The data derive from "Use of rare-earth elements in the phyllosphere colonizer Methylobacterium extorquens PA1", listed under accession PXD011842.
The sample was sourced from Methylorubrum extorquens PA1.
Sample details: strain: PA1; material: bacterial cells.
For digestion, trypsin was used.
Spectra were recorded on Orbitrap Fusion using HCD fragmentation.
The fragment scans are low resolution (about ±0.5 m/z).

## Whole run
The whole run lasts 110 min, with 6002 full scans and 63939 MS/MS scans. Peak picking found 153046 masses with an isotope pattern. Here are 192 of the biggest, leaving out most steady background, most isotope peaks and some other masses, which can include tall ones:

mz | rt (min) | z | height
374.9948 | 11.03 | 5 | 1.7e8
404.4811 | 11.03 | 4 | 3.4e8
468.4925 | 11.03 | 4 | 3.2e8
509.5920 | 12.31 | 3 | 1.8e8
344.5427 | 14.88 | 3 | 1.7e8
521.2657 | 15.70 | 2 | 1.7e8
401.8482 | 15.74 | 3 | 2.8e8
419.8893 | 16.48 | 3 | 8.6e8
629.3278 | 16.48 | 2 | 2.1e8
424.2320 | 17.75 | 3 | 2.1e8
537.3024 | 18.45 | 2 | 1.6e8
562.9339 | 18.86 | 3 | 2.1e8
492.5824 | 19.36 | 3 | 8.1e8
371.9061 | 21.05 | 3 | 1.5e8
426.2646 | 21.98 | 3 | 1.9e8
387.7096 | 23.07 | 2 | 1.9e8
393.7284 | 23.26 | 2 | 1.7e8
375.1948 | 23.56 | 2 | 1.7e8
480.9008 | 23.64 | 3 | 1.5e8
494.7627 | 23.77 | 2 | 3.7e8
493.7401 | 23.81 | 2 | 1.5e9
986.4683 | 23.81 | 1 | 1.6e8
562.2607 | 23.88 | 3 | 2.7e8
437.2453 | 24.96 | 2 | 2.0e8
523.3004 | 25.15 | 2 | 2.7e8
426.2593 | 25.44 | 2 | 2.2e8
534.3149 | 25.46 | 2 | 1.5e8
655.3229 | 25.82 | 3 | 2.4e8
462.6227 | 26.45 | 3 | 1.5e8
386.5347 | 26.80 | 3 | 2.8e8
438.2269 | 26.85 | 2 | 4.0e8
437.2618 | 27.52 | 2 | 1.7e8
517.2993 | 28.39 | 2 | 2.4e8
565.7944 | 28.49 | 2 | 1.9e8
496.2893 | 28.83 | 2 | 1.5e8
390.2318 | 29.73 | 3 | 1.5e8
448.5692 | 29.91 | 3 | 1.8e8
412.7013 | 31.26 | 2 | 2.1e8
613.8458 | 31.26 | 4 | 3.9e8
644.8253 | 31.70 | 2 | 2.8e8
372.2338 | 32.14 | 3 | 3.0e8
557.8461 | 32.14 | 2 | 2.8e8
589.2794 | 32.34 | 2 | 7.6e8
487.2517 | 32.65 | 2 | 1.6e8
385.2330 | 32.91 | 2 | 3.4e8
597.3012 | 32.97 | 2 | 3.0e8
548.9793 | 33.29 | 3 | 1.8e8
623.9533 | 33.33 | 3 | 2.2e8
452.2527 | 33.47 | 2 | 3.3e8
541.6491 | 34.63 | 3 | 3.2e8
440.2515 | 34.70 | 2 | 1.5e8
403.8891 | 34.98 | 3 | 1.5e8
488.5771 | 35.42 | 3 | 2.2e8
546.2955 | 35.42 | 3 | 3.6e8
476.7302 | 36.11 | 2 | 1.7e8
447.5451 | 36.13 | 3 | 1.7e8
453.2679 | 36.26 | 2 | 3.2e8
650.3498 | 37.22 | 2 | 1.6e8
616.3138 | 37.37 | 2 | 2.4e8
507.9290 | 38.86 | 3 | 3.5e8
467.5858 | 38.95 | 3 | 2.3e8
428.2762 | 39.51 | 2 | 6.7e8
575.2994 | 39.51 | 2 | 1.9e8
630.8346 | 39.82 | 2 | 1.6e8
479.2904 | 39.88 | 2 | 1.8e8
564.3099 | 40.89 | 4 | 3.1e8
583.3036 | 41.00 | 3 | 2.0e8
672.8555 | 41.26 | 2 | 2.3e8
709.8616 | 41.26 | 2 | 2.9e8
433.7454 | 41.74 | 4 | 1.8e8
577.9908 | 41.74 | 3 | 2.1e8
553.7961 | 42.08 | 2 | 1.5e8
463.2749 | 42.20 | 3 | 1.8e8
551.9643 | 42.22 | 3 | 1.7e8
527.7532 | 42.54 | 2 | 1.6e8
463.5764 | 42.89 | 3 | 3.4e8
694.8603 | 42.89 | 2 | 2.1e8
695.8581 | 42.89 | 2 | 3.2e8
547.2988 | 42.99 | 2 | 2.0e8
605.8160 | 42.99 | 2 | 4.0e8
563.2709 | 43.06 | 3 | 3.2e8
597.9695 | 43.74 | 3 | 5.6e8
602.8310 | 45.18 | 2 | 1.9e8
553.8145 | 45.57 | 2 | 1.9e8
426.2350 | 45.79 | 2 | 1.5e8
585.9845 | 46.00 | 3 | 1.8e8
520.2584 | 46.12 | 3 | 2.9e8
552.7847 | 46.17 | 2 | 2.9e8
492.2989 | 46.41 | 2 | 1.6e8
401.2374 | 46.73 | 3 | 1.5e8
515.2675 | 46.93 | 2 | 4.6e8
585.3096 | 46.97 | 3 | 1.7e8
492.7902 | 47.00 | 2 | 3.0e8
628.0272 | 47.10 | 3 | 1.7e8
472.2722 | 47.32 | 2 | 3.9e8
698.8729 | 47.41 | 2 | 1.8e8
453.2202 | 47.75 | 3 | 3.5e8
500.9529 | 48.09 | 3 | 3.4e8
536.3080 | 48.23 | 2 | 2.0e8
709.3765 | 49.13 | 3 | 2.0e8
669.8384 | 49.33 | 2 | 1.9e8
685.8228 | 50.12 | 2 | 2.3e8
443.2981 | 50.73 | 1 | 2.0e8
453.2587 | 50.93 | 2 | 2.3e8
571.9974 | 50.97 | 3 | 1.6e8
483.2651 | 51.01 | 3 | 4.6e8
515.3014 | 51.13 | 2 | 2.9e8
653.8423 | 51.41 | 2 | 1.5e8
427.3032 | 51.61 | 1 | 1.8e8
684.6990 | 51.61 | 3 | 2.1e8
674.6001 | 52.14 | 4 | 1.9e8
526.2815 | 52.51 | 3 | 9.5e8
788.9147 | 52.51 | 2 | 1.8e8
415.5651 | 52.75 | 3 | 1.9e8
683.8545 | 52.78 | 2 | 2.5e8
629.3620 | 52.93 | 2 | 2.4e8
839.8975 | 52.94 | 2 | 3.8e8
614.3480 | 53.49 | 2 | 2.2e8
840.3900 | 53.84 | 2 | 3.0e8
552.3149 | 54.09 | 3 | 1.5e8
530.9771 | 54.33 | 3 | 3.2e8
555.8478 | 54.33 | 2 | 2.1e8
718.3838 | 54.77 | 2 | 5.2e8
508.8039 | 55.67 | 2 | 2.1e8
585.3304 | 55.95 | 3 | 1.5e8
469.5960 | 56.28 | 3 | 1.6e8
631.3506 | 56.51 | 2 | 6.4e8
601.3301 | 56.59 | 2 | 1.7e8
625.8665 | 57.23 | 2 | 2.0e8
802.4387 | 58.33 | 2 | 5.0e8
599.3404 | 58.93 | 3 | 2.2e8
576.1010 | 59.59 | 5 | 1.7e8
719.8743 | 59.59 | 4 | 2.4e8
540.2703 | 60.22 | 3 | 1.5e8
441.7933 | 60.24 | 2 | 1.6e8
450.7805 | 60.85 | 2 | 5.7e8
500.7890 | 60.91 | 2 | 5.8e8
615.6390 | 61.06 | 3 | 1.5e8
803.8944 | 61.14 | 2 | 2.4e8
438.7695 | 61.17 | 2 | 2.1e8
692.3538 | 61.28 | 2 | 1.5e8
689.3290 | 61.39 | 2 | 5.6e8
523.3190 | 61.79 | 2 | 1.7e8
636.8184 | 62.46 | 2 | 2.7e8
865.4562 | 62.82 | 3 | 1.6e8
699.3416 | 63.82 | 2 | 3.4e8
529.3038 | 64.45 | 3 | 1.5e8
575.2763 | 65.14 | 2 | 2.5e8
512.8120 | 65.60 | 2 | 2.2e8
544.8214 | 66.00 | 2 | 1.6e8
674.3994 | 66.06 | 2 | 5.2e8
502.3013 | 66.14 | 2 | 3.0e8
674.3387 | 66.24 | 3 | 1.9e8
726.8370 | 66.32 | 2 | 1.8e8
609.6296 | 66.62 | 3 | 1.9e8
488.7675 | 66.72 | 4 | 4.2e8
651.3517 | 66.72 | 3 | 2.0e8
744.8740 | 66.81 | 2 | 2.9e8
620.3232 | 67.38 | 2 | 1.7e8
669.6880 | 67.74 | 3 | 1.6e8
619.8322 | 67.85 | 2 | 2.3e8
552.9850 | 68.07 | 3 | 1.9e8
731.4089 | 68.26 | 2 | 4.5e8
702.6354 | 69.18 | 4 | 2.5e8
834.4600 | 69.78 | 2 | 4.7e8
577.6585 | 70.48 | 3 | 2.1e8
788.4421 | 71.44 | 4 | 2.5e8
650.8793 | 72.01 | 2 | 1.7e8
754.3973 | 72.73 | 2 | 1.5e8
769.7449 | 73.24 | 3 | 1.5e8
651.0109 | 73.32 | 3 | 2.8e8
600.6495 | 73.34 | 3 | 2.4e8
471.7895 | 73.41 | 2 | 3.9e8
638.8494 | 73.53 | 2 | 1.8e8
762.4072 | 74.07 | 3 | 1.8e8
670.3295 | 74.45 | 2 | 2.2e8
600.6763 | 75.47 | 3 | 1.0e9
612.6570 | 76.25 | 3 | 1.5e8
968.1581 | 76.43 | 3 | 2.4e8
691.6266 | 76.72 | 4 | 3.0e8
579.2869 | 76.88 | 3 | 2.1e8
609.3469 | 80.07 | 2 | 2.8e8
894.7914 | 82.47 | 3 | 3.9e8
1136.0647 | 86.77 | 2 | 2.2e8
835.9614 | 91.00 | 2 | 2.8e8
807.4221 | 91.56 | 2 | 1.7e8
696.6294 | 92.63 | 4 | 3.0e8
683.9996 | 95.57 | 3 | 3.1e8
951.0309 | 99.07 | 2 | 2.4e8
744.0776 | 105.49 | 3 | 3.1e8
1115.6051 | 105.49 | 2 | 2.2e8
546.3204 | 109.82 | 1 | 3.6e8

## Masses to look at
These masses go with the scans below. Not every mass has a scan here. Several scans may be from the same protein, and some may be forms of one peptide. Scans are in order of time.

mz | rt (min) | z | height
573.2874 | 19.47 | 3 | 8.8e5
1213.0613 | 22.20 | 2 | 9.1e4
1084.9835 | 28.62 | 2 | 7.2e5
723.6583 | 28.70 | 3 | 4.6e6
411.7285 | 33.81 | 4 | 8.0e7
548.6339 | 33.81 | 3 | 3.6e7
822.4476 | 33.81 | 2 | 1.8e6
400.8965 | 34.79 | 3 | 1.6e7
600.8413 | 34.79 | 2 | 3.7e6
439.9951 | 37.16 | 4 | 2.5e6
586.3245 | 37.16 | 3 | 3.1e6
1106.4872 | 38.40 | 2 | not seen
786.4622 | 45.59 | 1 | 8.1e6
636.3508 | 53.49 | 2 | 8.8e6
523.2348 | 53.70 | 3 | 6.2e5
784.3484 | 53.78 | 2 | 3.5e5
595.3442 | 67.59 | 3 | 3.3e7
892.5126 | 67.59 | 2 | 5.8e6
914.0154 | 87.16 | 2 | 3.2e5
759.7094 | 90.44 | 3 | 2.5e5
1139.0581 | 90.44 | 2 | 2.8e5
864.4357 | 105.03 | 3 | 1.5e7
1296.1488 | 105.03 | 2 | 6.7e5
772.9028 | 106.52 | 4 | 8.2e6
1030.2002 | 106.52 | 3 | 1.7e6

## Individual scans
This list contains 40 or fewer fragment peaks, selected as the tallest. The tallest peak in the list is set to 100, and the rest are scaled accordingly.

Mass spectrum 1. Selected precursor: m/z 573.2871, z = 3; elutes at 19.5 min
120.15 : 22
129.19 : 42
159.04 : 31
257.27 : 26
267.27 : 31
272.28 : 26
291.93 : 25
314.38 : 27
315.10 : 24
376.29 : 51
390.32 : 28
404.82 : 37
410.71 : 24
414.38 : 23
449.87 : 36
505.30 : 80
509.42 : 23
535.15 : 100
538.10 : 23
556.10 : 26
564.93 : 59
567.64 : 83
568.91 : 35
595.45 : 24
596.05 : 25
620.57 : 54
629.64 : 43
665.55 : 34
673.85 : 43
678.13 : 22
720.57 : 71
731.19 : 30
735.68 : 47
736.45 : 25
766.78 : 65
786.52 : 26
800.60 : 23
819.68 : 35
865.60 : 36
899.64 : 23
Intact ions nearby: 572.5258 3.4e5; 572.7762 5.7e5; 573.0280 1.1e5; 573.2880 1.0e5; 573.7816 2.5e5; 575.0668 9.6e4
Interpreted peaks: 390.32 = y3 | 505.30 = y4 | 720.57 = y6 | 819.68 = y7 | 410.71 = y7 2+ | 673.85 = y12 2+ | 731.19 = y13 2+ | 766.78 = y14 2+ | 899.64 = b9 | 159.04 = a2 | 567.64 = precursor-H2O 3+
Likeliest peptide: DAADERGLAVSKDQSR, probability 99%
Source protein: DUF1244 domain-containing protein (KEC54_15450, A0AAX3W9R0, Methylorubrum extorquens)

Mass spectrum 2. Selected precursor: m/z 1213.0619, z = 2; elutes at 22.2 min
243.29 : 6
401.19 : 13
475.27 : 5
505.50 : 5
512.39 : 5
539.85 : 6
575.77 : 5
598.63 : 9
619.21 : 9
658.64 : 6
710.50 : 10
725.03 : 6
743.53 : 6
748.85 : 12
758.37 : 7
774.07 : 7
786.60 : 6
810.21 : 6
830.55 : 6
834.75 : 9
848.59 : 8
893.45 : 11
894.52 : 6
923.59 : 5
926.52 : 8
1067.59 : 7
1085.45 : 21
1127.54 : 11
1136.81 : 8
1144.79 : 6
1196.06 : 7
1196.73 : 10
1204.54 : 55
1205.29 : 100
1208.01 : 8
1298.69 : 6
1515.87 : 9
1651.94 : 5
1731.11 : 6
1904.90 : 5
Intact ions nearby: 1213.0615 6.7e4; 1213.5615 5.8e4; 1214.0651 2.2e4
Interpreted peaks: 401.19 = y4 | 758.37 = y8 | 1515.87 = y15 | 1085.45 = y21 2+ | 1136.81 = b10 | 834.75 = b15 2+ | 512.39 = y5-NH3 | 505.50 = b4-NH3 | 893.45 = b8-NH3 | 1204.54 = precursor-H2O 2+ | 894.52 = b8-NH3 isotope
Likeliest peptide: QKHQTEASPEQQAGFSAAQTSGH, probability 60%; other, probability 40%
Source protein: DUF1244 domain-containing protein (KEC54_15450, A0AAX3W9R0, Methylorubrum extorquens), if the peptide is right

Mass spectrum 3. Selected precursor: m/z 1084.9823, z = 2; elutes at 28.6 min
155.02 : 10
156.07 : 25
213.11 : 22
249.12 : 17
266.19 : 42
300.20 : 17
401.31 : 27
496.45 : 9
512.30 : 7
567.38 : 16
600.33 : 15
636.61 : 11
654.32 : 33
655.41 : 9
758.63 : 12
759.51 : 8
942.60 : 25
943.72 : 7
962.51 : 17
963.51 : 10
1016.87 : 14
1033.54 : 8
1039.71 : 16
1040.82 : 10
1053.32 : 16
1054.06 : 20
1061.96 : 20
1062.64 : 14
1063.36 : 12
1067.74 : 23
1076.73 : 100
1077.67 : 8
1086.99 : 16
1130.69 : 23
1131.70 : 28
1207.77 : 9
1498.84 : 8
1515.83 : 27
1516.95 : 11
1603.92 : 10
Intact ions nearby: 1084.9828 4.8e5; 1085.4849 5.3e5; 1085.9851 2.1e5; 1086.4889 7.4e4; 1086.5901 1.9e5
Interpreted peaks: 156.07 = y1 | 213.11 = y2 | 300.20 = y3 | 401.31 = y4 | 600.33 = y6 | 962.51 = y10 | 1033.54 = y11 | 1515.83 = y15 | 1016.87 = y20 2+ | 266.19 = b2 | 496.45 = b4 | 567.38 = b5 | 654.32 = b6 | 1207.77 = b11 | 512.30 = y5-NH3 | 249.12 = b2-NH3 | 758.63 = y15 2+ or y8 | 655.41 = b6 isotope | 963.51 = y10 isotope | 1516.95 = y15 isotope
Likeliest peptide: HQTEASPEQQAGFSAAQTSGH, probability 99%
Source protein: DUF1244 domain-containing protein (KEC54_15450, A0AAX3W9R0, Methylorubrum extorquens)

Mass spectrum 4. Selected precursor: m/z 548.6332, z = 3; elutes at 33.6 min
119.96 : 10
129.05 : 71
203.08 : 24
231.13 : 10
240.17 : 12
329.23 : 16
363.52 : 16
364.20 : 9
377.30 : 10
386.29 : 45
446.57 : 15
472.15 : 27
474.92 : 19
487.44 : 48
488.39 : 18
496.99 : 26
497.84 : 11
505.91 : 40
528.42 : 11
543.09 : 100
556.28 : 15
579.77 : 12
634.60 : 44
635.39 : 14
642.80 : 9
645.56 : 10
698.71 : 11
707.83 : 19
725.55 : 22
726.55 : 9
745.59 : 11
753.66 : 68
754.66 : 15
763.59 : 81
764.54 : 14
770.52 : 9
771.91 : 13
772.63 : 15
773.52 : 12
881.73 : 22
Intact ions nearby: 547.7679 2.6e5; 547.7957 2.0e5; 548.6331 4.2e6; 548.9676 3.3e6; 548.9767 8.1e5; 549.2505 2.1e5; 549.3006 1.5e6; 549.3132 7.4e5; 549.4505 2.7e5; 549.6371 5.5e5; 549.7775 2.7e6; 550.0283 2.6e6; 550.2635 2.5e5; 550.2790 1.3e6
Interpreted peaks: 329.23 = y3 | 386.29 = y4 | 487.44 = y5 | 634.60 = y6 | 763.59 = y7 | 446.57 = y8 2+ | 707.83 = y13 2+ | 231.13 = b2 | 753.66 = b7 | 377.30 = b7 2+ | 881.73 = b8 | 505.91 = b9 2+ | 579.77 = b10 2+ | 496.99 = b9-H2O 2+ | 543.09 = precursor-H2O 3+ | 488.39 = y5 isotope | 754.66 = b7 isotope | 764.54 = y7 isotope
Likeliest peptide: TEGRVPLKEFTGPGR, probability 99%
Source protein: 30S ribosomal protein S1 (rpsA, A0A1S1P200, Methylorubrum extorquens)

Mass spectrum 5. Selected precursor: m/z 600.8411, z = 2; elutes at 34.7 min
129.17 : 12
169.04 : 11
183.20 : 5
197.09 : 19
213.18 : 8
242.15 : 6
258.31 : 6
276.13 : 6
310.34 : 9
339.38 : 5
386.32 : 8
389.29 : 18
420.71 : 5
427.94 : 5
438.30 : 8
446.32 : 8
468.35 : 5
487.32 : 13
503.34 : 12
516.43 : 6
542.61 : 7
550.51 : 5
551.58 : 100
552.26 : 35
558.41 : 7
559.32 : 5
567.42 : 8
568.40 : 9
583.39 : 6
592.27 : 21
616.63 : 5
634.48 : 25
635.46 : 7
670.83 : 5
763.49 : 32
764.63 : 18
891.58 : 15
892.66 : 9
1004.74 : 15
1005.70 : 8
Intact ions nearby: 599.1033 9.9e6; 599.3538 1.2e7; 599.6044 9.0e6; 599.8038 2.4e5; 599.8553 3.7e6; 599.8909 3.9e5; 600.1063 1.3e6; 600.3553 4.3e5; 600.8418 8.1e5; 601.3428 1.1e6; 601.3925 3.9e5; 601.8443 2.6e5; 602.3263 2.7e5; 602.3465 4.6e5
Against scan 4, the neutral mass is about 443.21 Da lighter. Shared peaks include scan 4's y4, y5, y6, y7 and y8 2+. Shifted by that mass: that scan's b7 to 310.34 (b3 here), b8 to 438.30 (b4 here).
Interpreted peaks: 386.32 = y4 | 487.32 = y5 | 634.48 = y6 | 763.49 = y7 | 891.58 = y8 | 446.32 = y8 2+ | 1004.74 = y9 | 551.58 = y10 2+ | 197.09 = b2 | 310.34 = b3 | 438.30 = b4 | 567.42 = b5 | 550.51 = b5-NH3 | 592.27 = precursor-H2O 2+ | 635.46 = y6 isotope | 764.63 = y7 isotope | 892.66 = y8 isotope | 1005.70 = y9 isotope
Likeliest peptide: VPLKEFTGPGR, probability 99%
Source protein: 30S ribosomal protein S1 (rpsA, A0A1S1P200, Methylorubrum extorquens)

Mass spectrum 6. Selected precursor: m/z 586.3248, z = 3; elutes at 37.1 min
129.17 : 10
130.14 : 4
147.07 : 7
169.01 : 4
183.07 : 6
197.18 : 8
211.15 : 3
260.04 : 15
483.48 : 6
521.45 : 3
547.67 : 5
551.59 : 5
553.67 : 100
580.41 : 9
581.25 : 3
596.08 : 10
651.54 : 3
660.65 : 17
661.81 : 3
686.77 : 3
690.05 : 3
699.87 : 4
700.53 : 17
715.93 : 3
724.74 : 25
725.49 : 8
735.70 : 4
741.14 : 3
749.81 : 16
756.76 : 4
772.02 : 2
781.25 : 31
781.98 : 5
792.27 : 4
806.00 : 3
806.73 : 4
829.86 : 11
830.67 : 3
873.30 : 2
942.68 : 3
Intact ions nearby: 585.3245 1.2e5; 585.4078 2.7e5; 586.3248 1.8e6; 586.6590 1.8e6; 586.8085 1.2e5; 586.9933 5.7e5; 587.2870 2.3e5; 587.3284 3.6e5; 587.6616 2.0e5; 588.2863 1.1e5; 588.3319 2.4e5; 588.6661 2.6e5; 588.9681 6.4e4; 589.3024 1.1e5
Against scan 5, the neutral mass is about 556.28 Da heavier. Shared peaks include that scan's b2. Shifted by that mass, divided by the ion's charge: scan 5's y8 2+ to 724.74 (y13 2+ here), y10 2+ to 829.86 (y15 2+ here).
Interpreted peaks: 147.07 = y1 | 260.04 = y2 | 596.08 = y11 2+ | 660.65 = y12 2+ | 724.74 = y13 2+ | 781.25 = y14 2+ | 829.86 = y15 2+ | 553.67 = y15 3+ | 197.18 = b2 | 749.81 = b14 2+ | 806.00 = b15 2+ | 129.17 = y1-H2O | 169.01 = a2 | 580.41 = precursor-H2O 3+
Likeliest peptide: VPLKEFTGPGREGELK, probability 95%
Source protein: 30S ribosomal protein S1 (rpsA, A0A1S1P200, Methylorubrum extorquens)

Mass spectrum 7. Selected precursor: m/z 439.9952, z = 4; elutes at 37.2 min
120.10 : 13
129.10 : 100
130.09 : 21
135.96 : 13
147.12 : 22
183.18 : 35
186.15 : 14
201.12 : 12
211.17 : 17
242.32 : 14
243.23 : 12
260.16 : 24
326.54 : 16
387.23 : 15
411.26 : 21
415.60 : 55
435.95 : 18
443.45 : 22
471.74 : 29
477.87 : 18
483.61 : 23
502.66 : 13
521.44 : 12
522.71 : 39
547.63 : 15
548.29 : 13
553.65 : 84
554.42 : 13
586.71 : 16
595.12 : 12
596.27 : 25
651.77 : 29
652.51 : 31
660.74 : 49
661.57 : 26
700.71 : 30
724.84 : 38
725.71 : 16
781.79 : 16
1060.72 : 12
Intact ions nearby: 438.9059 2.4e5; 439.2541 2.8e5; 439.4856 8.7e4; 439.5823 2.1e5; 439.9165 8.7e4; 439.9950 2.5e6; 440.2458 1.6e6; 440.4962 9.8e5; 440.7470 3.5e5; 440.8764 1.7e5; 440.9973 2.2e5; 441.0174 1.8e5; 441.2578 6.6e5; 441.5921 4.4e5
The same neutral mass as scan 6, at another charge and at about the same time. The peaks in common include that scan's y1, y2, y11 2+, y12 2+, y13 2+ and y15 3+.
Interpreted peaks: 147.12 = y1 | 260.16 = y2 | 443.45 = y8 2+ | 471.74 = y9 2+ | 522.71 = y10 2+ | 596.27 = y11 2+ | 660.74 = y12 2+ | 724.84 = y13 2+ | 483.61 = y13 3+ | 553.65 = y15 3+ | 129.10 = y1-H2O | 120.10 = imm(F)
Likeliest peptide: VPLKEFTGPGREGELK, probability 99%
Source protein: 30S ribosomal protein S1 (rpsA, A0A1S1P200, Methylorubrum extorquens)

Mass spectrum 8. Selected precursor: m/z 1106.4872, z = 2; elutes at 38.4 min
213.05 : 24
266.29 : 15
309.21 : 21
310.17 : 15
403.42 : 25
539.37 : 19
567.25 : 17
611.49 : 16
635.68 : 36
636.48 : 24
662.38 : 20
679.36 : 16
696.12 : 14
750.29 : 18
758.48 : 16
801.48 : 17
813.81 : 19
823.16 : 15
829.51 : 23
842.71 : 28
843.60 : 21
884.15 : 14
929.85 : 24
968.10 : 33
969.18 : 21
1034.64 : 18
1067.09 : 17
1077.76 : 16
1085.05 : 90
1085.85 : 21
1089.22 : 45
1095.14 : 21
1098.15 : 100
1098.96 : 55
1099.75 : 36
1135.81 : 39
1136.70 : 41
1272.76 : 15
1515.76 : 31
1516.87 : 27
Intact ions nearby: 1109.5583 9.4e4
Interpreted peaks: no assignments
Likeliest peptide: unknown

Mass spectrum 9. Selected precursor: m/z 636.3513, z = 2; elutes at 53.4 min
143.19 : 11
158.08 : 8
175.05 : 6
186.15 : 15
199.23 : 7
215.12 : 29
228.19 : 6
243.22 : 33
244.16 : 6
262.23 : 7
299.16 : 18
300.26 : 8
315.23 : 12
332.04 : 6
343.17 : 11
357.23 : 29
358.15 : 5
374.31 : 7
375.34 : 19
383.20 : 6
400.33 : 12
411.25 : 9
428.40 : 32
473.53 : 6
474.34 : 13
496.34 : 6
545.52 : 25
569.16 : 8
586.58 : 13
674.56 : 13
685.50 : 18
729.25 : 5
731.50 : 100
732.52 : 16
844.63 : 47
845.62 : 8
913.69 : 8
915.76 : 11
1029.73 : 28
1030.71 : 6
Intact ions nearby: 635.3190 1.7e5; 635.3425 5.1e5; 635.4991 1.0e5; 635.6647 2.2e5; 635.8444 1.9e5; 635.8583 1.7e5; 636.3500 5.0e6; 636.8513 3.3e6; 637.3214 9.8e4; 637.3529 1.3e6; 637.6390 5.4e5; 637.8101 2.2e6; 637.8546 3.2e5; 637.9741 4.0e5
Interpreted peaks: 262.23 = y2 | 375.34 = y3 | 474.34 = y4 | 545.52 = y5 | 674.56 = y6 | 731.50 = y7 | 844.63 = y8 | 915.76 = y9 | 1029.73 = y10 | 243.22 = b2 | 357.23 = b3 | 428.40 = b4 | 411.25 = b4-NH3 | 400.33 = a4 | 358.15 = b3 isotope | 732.52 = y7 isotope | 845.62 = y8 isotope | 1030.71 = y10 isotope
Likeliest peptide: IENALGEAVISR, probability 99%
Source protein: 30S ribosomal protein S1 (rpsA, A0A1S1P200, Methylorubrum extorquens)

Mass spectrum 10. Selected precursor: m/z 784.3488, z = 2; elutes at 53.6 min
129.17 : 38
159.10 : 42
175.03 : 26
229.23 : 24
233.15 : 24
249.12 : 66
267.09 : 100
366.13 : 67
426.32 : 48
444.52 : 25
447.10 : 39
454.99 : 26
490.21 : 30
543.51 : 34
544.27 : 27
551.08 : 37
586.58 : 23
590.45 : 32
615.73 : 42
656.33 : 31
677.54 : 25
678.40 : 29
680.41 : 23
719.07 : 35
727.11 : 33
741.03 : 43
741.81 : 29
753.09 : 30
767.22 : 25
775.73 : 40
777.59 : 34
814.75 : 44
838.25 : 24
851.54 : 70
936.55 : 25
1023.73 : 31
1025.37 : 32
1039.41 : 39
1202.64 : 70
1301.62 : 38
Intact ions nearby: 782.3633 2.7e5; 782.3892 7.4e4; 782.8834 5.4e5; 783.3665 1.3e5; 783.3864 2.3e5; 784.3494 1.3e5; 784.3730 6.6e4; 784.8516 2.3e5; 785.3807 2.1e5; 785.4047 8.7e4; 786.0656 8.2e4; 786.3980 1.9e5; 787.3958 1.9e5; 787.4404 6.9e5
Interpreted peaks: 851.54 = y6 | 426.32 = y6 2+ | 1039.41 = y8 | 1202.64 = y9 | 1301.62 = y10 | 267.09 = b2 | 366.13 = b3 | 586.58 = b5 | 129.17 = y1-H2O | 249.12 = b2-H2O | 775.73 = precursor-H2O 2+ | 159.10 = imm(W)
Likeliest peptide: EHVYGMPYEEWK, probability 99%
Source protein: DUF1244 domain-containing protein (KEC54_15450, A0AAX3W9R0, Methylorubrum extorquens)

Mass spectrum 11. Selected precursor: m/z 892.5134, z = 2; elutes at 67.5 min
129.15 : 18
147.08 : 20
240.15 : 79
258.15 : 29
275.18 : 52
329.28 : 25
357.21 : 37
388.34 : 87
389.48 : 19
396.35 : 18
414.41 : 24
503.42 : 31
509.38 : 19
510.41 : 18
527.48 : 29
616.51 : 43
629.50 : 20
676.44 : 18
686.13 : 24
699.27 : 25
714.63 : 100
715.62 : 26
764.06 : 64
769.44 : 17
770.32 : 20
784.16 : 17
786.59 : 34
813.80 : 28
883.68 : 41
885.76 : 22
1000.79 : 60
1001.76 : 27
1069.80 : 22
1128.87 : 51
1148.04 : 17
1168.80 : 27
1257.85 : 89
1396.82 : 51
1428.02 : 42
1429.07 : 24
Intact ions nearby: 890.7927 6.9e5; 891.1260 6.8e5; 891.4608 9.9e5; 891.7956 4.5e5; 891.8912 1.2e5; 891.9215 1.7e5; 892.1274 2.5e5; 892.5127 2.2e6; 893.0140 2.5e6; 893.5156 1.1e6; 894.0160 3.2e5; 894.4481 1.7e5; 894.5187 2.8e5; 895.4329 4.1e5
Interpreted peaks: 147.08 = y1 | 275.18 = y3 | 388.34 = y4 | 503.42 = y5 | 616.51 = y6 | 786.59 = y8 | 885.76 = y9 | 1000.79 = y10 | 1128.87 = y11 | 1257.85 = y12 | 629.50 = y12 2+ | 686.13 = y13 2+ | 1428.02 = y14 | 714.63 = y14 2+ | 764.06 = y15 2+ | 813.80 = y16 2+ | 258.15 = b3 | 357.21 = b4 | 414.41 = b5 | 527.48 = b6 | 1069.80 = b11 | 1168.80 = b12 | 1396.82 = b14 | 699.27 = b14 2+ | 784.16 = b16 2+ | 129.15 = y1-H2O | 769.44 = y8-NH3 | 240.15 = b3-H2O | 396.35 = b5-H2O | 509.38 = b6-H2O | 329.28 = a4 | 883.68 = precursor-H2O 2+ | 389.48 = y4 isotope | 1001.76 = y10 isotope | 1429.07 = y14 isotope
Likeliest peptide: GTVVGIEKDVAVIDIGAK, probability 99%
Source protein: 30S ribosomal protein S1 (rpsA, A0A1S1P200, Methylorubrum extorquens)

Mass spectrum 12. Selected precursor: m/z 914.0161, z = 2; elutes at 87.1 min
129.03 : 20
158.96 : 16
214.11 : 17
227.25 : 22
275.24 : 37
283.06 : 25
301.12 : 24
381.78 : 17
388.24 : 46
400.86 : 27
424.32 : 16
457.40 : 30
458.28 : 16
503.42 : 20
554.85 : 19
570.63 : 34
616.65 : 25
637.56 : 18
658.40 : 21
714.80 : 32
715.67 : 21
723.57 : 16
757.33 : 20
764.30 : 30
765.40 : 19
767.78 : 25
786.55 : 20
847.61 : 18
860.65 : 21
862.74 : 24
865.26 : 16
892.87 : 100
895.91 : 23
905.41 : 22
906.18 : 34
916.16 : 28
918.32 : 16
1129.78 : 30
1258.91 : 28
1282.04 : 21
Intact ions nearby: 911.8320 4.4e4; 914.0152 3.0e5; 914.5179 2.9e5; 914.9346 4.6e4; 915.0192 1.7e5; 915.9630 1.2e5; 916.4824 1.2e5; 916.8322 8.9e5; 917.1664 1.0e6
Relative to scan 11, the neutral mass is about 43.01 Da heavier. The peaks in common include scan 11's y3, y4, y5, y6, y8, y14 2+ and y15 2+. Moved by the same mass: scan 11's b3 to 301.12, b5 to 457.40, b6 to 570.63.
Interpreted peaks: 275.24 = y3 | 388.24 = y4 | 503.42 = y5 | 616.65 = y6 | 786.55 = y8 | 714.80 = y14 2+ | 764.30 = y15 2+ | 301.12 = b3 | 457.40 = b5 | 570.63 = b6 | 905.41 = precursor-H2O 2+
Likeliest peptide: [Carbamyl]-GTVVGIEKDVAVIDIGAK, probability 65%; other, probability 35%
Source protein: 30S ribosomal protein S1 (rpsA, A0A1S1P200, Methylorubrum extorquens), if the peptide is right

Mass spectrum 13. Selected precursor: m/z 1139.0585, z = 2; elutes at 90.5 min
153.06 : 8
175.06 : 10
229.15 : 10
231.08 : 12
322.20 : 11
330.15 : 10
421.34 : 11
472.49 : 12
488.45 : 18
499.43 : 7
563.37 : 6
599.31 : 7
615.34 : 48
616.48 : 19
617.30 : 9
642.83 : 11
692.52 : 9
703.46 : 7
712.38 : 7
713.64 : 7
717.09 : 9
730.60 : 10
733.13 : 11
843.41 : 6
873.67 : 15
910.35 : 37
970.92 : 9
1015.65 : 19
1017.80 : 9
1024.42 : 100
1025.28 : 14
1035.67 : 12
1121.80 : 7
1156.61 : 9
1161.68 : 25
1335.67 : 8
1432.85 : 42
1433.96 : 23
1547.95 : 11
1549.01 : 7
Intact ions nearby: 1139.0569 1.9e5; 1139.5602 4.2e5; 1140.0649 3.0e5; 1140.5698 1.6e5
Interpreted peaks: 175.06 = y1 | 322.20 = y2 | 421.34 = y3 | 563.37 = y5 | 692.52 = y6 | 1035.67 = y9 | 1335.67 = y12 | 1432.85 = y13 | 717.09 = y13 2+ | 1547.95 = y14 | 910.35 = y17 2+ | 1024.42 = y19 2+ | 231.08 = b2 | 730.60 = b7 | 599.31 = b6-H2O | 712.38 = b7-H2O | 1433.96 = y13 isotope | 1549.01 = y14 isotope
Likeliest peptide: TEPMTGIDPATQTELEAAVFR, probability 99%
Source protein: DUF1244 domain-containing protein (KEC54_15450, A0AAX3W9R0, Methylorubrum extorquens)

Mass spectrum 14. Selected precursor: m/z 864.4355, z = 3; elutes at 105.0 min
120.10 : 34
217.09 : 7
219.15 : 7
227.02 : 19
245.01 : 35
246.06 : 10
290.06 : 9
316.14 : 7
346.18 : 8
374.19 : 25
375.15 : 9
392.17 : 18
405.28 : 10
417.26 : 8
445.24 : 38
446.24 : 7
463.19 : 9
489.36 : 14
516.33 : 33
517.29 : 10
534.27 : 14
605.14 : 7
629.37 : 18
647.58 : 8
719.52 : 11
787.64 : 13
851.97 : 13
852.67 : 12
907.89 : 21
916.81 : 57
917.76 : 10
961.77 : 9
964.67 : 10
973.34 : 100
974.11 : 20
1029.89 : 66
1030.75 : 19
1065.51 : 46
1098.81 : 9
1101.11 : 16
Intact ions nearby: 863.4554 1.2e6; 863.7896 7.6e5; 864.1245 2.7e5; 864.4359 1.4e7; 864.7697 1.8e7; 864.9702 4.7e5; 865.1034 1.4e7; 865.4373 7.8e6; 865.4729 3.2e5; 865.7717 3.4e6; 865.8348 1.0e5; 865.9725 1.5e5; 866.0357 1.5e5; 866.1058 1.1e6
Interpreted peaks: 489.36 = y5 | 719.52 = y7 | 961.77 = y9 | 1098.81 = y10 | 787.64 = y14 2+ | 851.97 = y15 2+ | 916.81 = y16 2+ | 973.34 = y17 2+ | 1029.89 = y18 2+ | 1065.51 = y19 2+ | 245.01 = b2 | 392.17 = b3 | 463.19 = b4 | 534.27 = b5 | 647.58 = b6 | 227.02 = b2-H2O | 374.19 = b3-H2O | 516.33 = b5-H2O | 629.37 = b6-H2O | 217.09 = a2 | 445.24 = b4-H2O or b8 2+ | 120.10 = imm(F) | 517.29 = b5-H2O isotope
Likeliest peptide: EDFAALLEESFLQHEITEGSVVK, probability 99%
Source protein: 30S ribosomal protein S1 (rpsA, A0A1S1P200, Methylorubrum extorquens)

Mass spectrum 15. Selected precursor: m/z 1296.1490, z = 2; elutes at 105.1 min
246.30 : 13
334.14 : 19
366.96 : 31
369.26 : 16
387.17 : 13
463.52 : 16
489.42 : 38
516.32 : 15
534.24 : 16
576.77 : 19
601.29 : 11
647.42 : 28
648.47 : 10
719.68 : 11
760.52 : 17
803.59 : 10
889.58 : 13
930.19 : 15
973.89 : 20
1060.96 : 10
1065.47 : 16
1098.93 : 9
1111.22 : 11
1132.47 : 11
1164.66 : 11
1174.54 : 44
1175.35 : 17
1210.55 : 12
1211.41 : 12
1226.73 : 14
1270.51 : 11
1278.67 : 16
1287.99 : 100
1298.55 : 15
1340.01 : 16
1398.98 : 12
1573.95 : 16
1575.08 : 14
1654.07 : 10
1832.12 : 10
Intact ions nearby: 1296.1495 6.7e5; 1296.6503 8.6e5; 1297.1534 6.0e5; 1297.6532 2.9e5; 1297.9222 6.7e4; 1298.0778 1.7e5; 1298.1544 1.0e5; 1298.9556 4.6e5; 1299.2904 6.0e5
Same neutral mass as scan 14, in a different charge state and at about the same time. Recurring here: that scan's b5, b6, y5, y7 and y19 2+.
Interpreted peaks: 246.30 = y2 | 489.42 = y5 | 719.68 = y7 | 1226.73 = y11 | 1340.01 = y12 | 1573.95 = y14 | 1832.12 = y16 | 1065.47 = y19 2+ | 1174.54 = y21 2+ | 534.24 = b5 | 647.42 = b6 | 760.52 = b7 | 889.58 = b8 | 516.32 = b5-H2O | 648.47 = b6 isotope | 1575.08 = y14 isotope
Likeliest peptide: EDFAALLEESFLQHEITEGSVVK, probability 99%
Source protein: 30S ribosomal protein S1 (rpsA, A0A1S1P200, Methylorubrum extorquens)

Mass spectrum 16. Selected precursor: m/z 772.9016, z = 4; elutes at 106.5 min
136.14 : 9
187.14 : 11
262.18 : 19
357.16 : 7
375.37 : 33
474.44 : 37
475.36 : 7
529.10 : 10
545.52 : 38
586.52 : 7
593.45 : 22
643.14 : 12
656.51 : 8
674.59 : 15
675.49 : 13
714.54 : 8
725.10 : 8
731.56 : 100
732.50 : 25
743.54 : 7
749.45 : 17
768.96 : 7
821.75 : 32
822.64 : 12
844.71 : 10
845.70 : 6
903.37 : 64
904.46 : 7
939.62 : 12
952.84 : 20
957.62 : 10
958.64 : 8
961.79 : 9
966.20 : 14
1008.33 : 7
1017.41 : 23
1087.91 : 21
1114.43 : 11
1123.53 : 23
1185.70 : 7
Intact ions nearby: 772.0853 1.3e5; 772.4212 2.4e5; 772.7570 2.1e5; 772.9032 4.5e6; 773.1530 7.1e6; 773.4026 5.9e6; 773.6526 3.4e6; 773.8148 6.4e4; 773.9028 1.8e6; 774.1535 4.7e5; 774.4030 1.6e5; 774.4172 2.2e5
Against scan 9, this peptide measures about 1816.89 Da heavier. Shared peaks include scan 9's y2, y3, y4, y5, y6, y7 and y8.
Interpreted peaks: 262.18 = y2 | 375.37 = y3 | 474.44 = y4 | 545.52 = y5 | 674.59 = y6 | 731.56 = y7 | 844.71 = y8 | 821.75 = y15 2+ | 903.37 = y16 2+ | 952.84 = y17 2+ | 1017.41 = y18 2+ | 187.14 = b2 | 656.51 = b6 | 957.62 = b9 | 529.10 = b10 2+ | 1185.70 = b11 | 593.45 = b11 2+ | 643.14 = b12 2+ | 966.20 = b17 2+ | 1087.91 = b19 2+ | 1123.53 = b20 2+ | 749.45 = b20 3+ | 1008.33 = y18-H2O 2+ | 939.62 = b9-H2O | 1114.43 = b20-H2O 2+ | 714.54 = y7-NH3 or y13 2+ | 136.14 = imm(Y) | 475.36 = y4 isotope | 732.50 = y7 isotope | 845.70 = y8 isotope
Likeliest peptide: EGELKVGDEVEVYVDRIENALGEAVISR, probability 99%
Source protein: 30S ribosomal protein S1 (rpsA, A0A1S1P200, Methylorubrum extorquens)

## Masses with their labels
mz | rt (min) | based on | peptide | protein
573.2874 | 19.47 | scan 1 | DAADERGLAVSKDQSR | DUF1244 domain-containing protein (A0AAX3W9R0)
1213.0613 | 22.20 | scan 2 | QKHQTEASPEQQAGFSAAQTSGH (uncertain) | DUF1244 domain-containing protein (A0AAX3W9R0), if the peptide is right
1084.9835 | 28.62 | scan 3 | HQTEASPEQQAGFSAAQTSGH | DUF1244 domain-containing protein (A0AAX3W9R0)
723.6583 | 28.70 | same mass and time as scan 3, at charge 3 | HQTEASPEQQAGFSAAQTSGH | DUF1244 domain-containing protein (A0AAX3W9R0)
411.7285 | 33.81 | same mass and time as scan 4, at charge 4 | TEGRVPLKEFTGPGR | rpsA
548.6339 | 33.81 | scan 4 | TEGRVPLKEFTGPGR | rpsA
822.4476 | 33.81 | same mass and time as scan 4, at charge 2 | TEGRVPLKEFTGPGR | rpsA
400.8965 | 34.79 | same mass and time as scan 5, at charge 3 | VPLKEFTGPGR | rpsA
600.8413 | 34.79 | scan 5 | VPLKEFTGPGR | rpsA
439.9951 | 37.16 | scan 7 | VPLKEFTGPGREGELK | rpsA
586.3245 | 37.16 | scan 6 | VPLKEFTGPGREGELK | rpsA
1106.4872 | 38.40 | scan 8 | no label | -
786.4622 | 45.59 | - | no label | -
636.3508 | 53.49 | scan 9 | IENALGEAVISR | rpsA
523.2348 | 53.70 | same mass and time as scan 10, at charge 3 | EHVYGMPYEEWK | DUF1244 domain-containing protein (A0AAX3W9R0)
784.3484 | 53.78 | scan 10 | EHVYGMPYEEWK | DUF1244 domain-containing protein (A0AAX3W9R0)
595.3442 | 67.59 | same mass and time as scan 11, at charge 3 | GTVVGIEKDVAVIDIGAK | rpsA
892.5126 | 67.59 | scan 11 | GTVVGIEKDVAVIDIGAK | rpsA
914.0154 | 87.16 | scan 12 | [Carbamyl]-GTVVGIEKDVAVIDIGAK (uncertain) | rpsA, if the peptide is right
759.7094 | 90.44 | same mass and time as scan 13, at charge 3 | TEPMTGIDPATQTELEAAVFR | DUF1244 domain-containing protein (A0AAX3W9R0)
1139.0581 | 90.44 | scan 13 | TEPMTGIDPATQTELEAAVFR | DUF1244 domain-containing protein (A0AAX3W9R0)
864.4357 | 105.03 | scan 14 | EDFAALLEESFLQHEITEGSVVK | rpsA
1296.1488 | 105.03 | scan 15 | EDFAALLEESFLQHEITEGSVVK | rpsA
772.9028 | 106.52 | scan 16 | EGELKVGDEVEVYVDRIENALGEAVISR | rpsA
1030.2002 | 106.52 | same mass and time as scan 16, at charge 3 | EGELKVGDEVEVYVDRIENALGEAVISR | rpsA

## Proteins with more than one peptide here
- Scans 1, 3, 10 and 13: 4 peptides of DUF1244 domain-containing protein (KEC54_15450, A0AAX3W9R0, Methylorubrum extorquens). These scans cover residues 2-22, 56-83 and 86-106 of its 106 residues. Scan 2 may belong here too.
- Scans 4, 5, 6, 7, 9, 11, 14, 15 and 16: 7 peptides of 30S ribosomal protein S1 (rpsA, A0A1S1P200, Methylorubrum extorquens). These scans cover residues 13-96 of its 570 residues. Scan 12 may belong here too.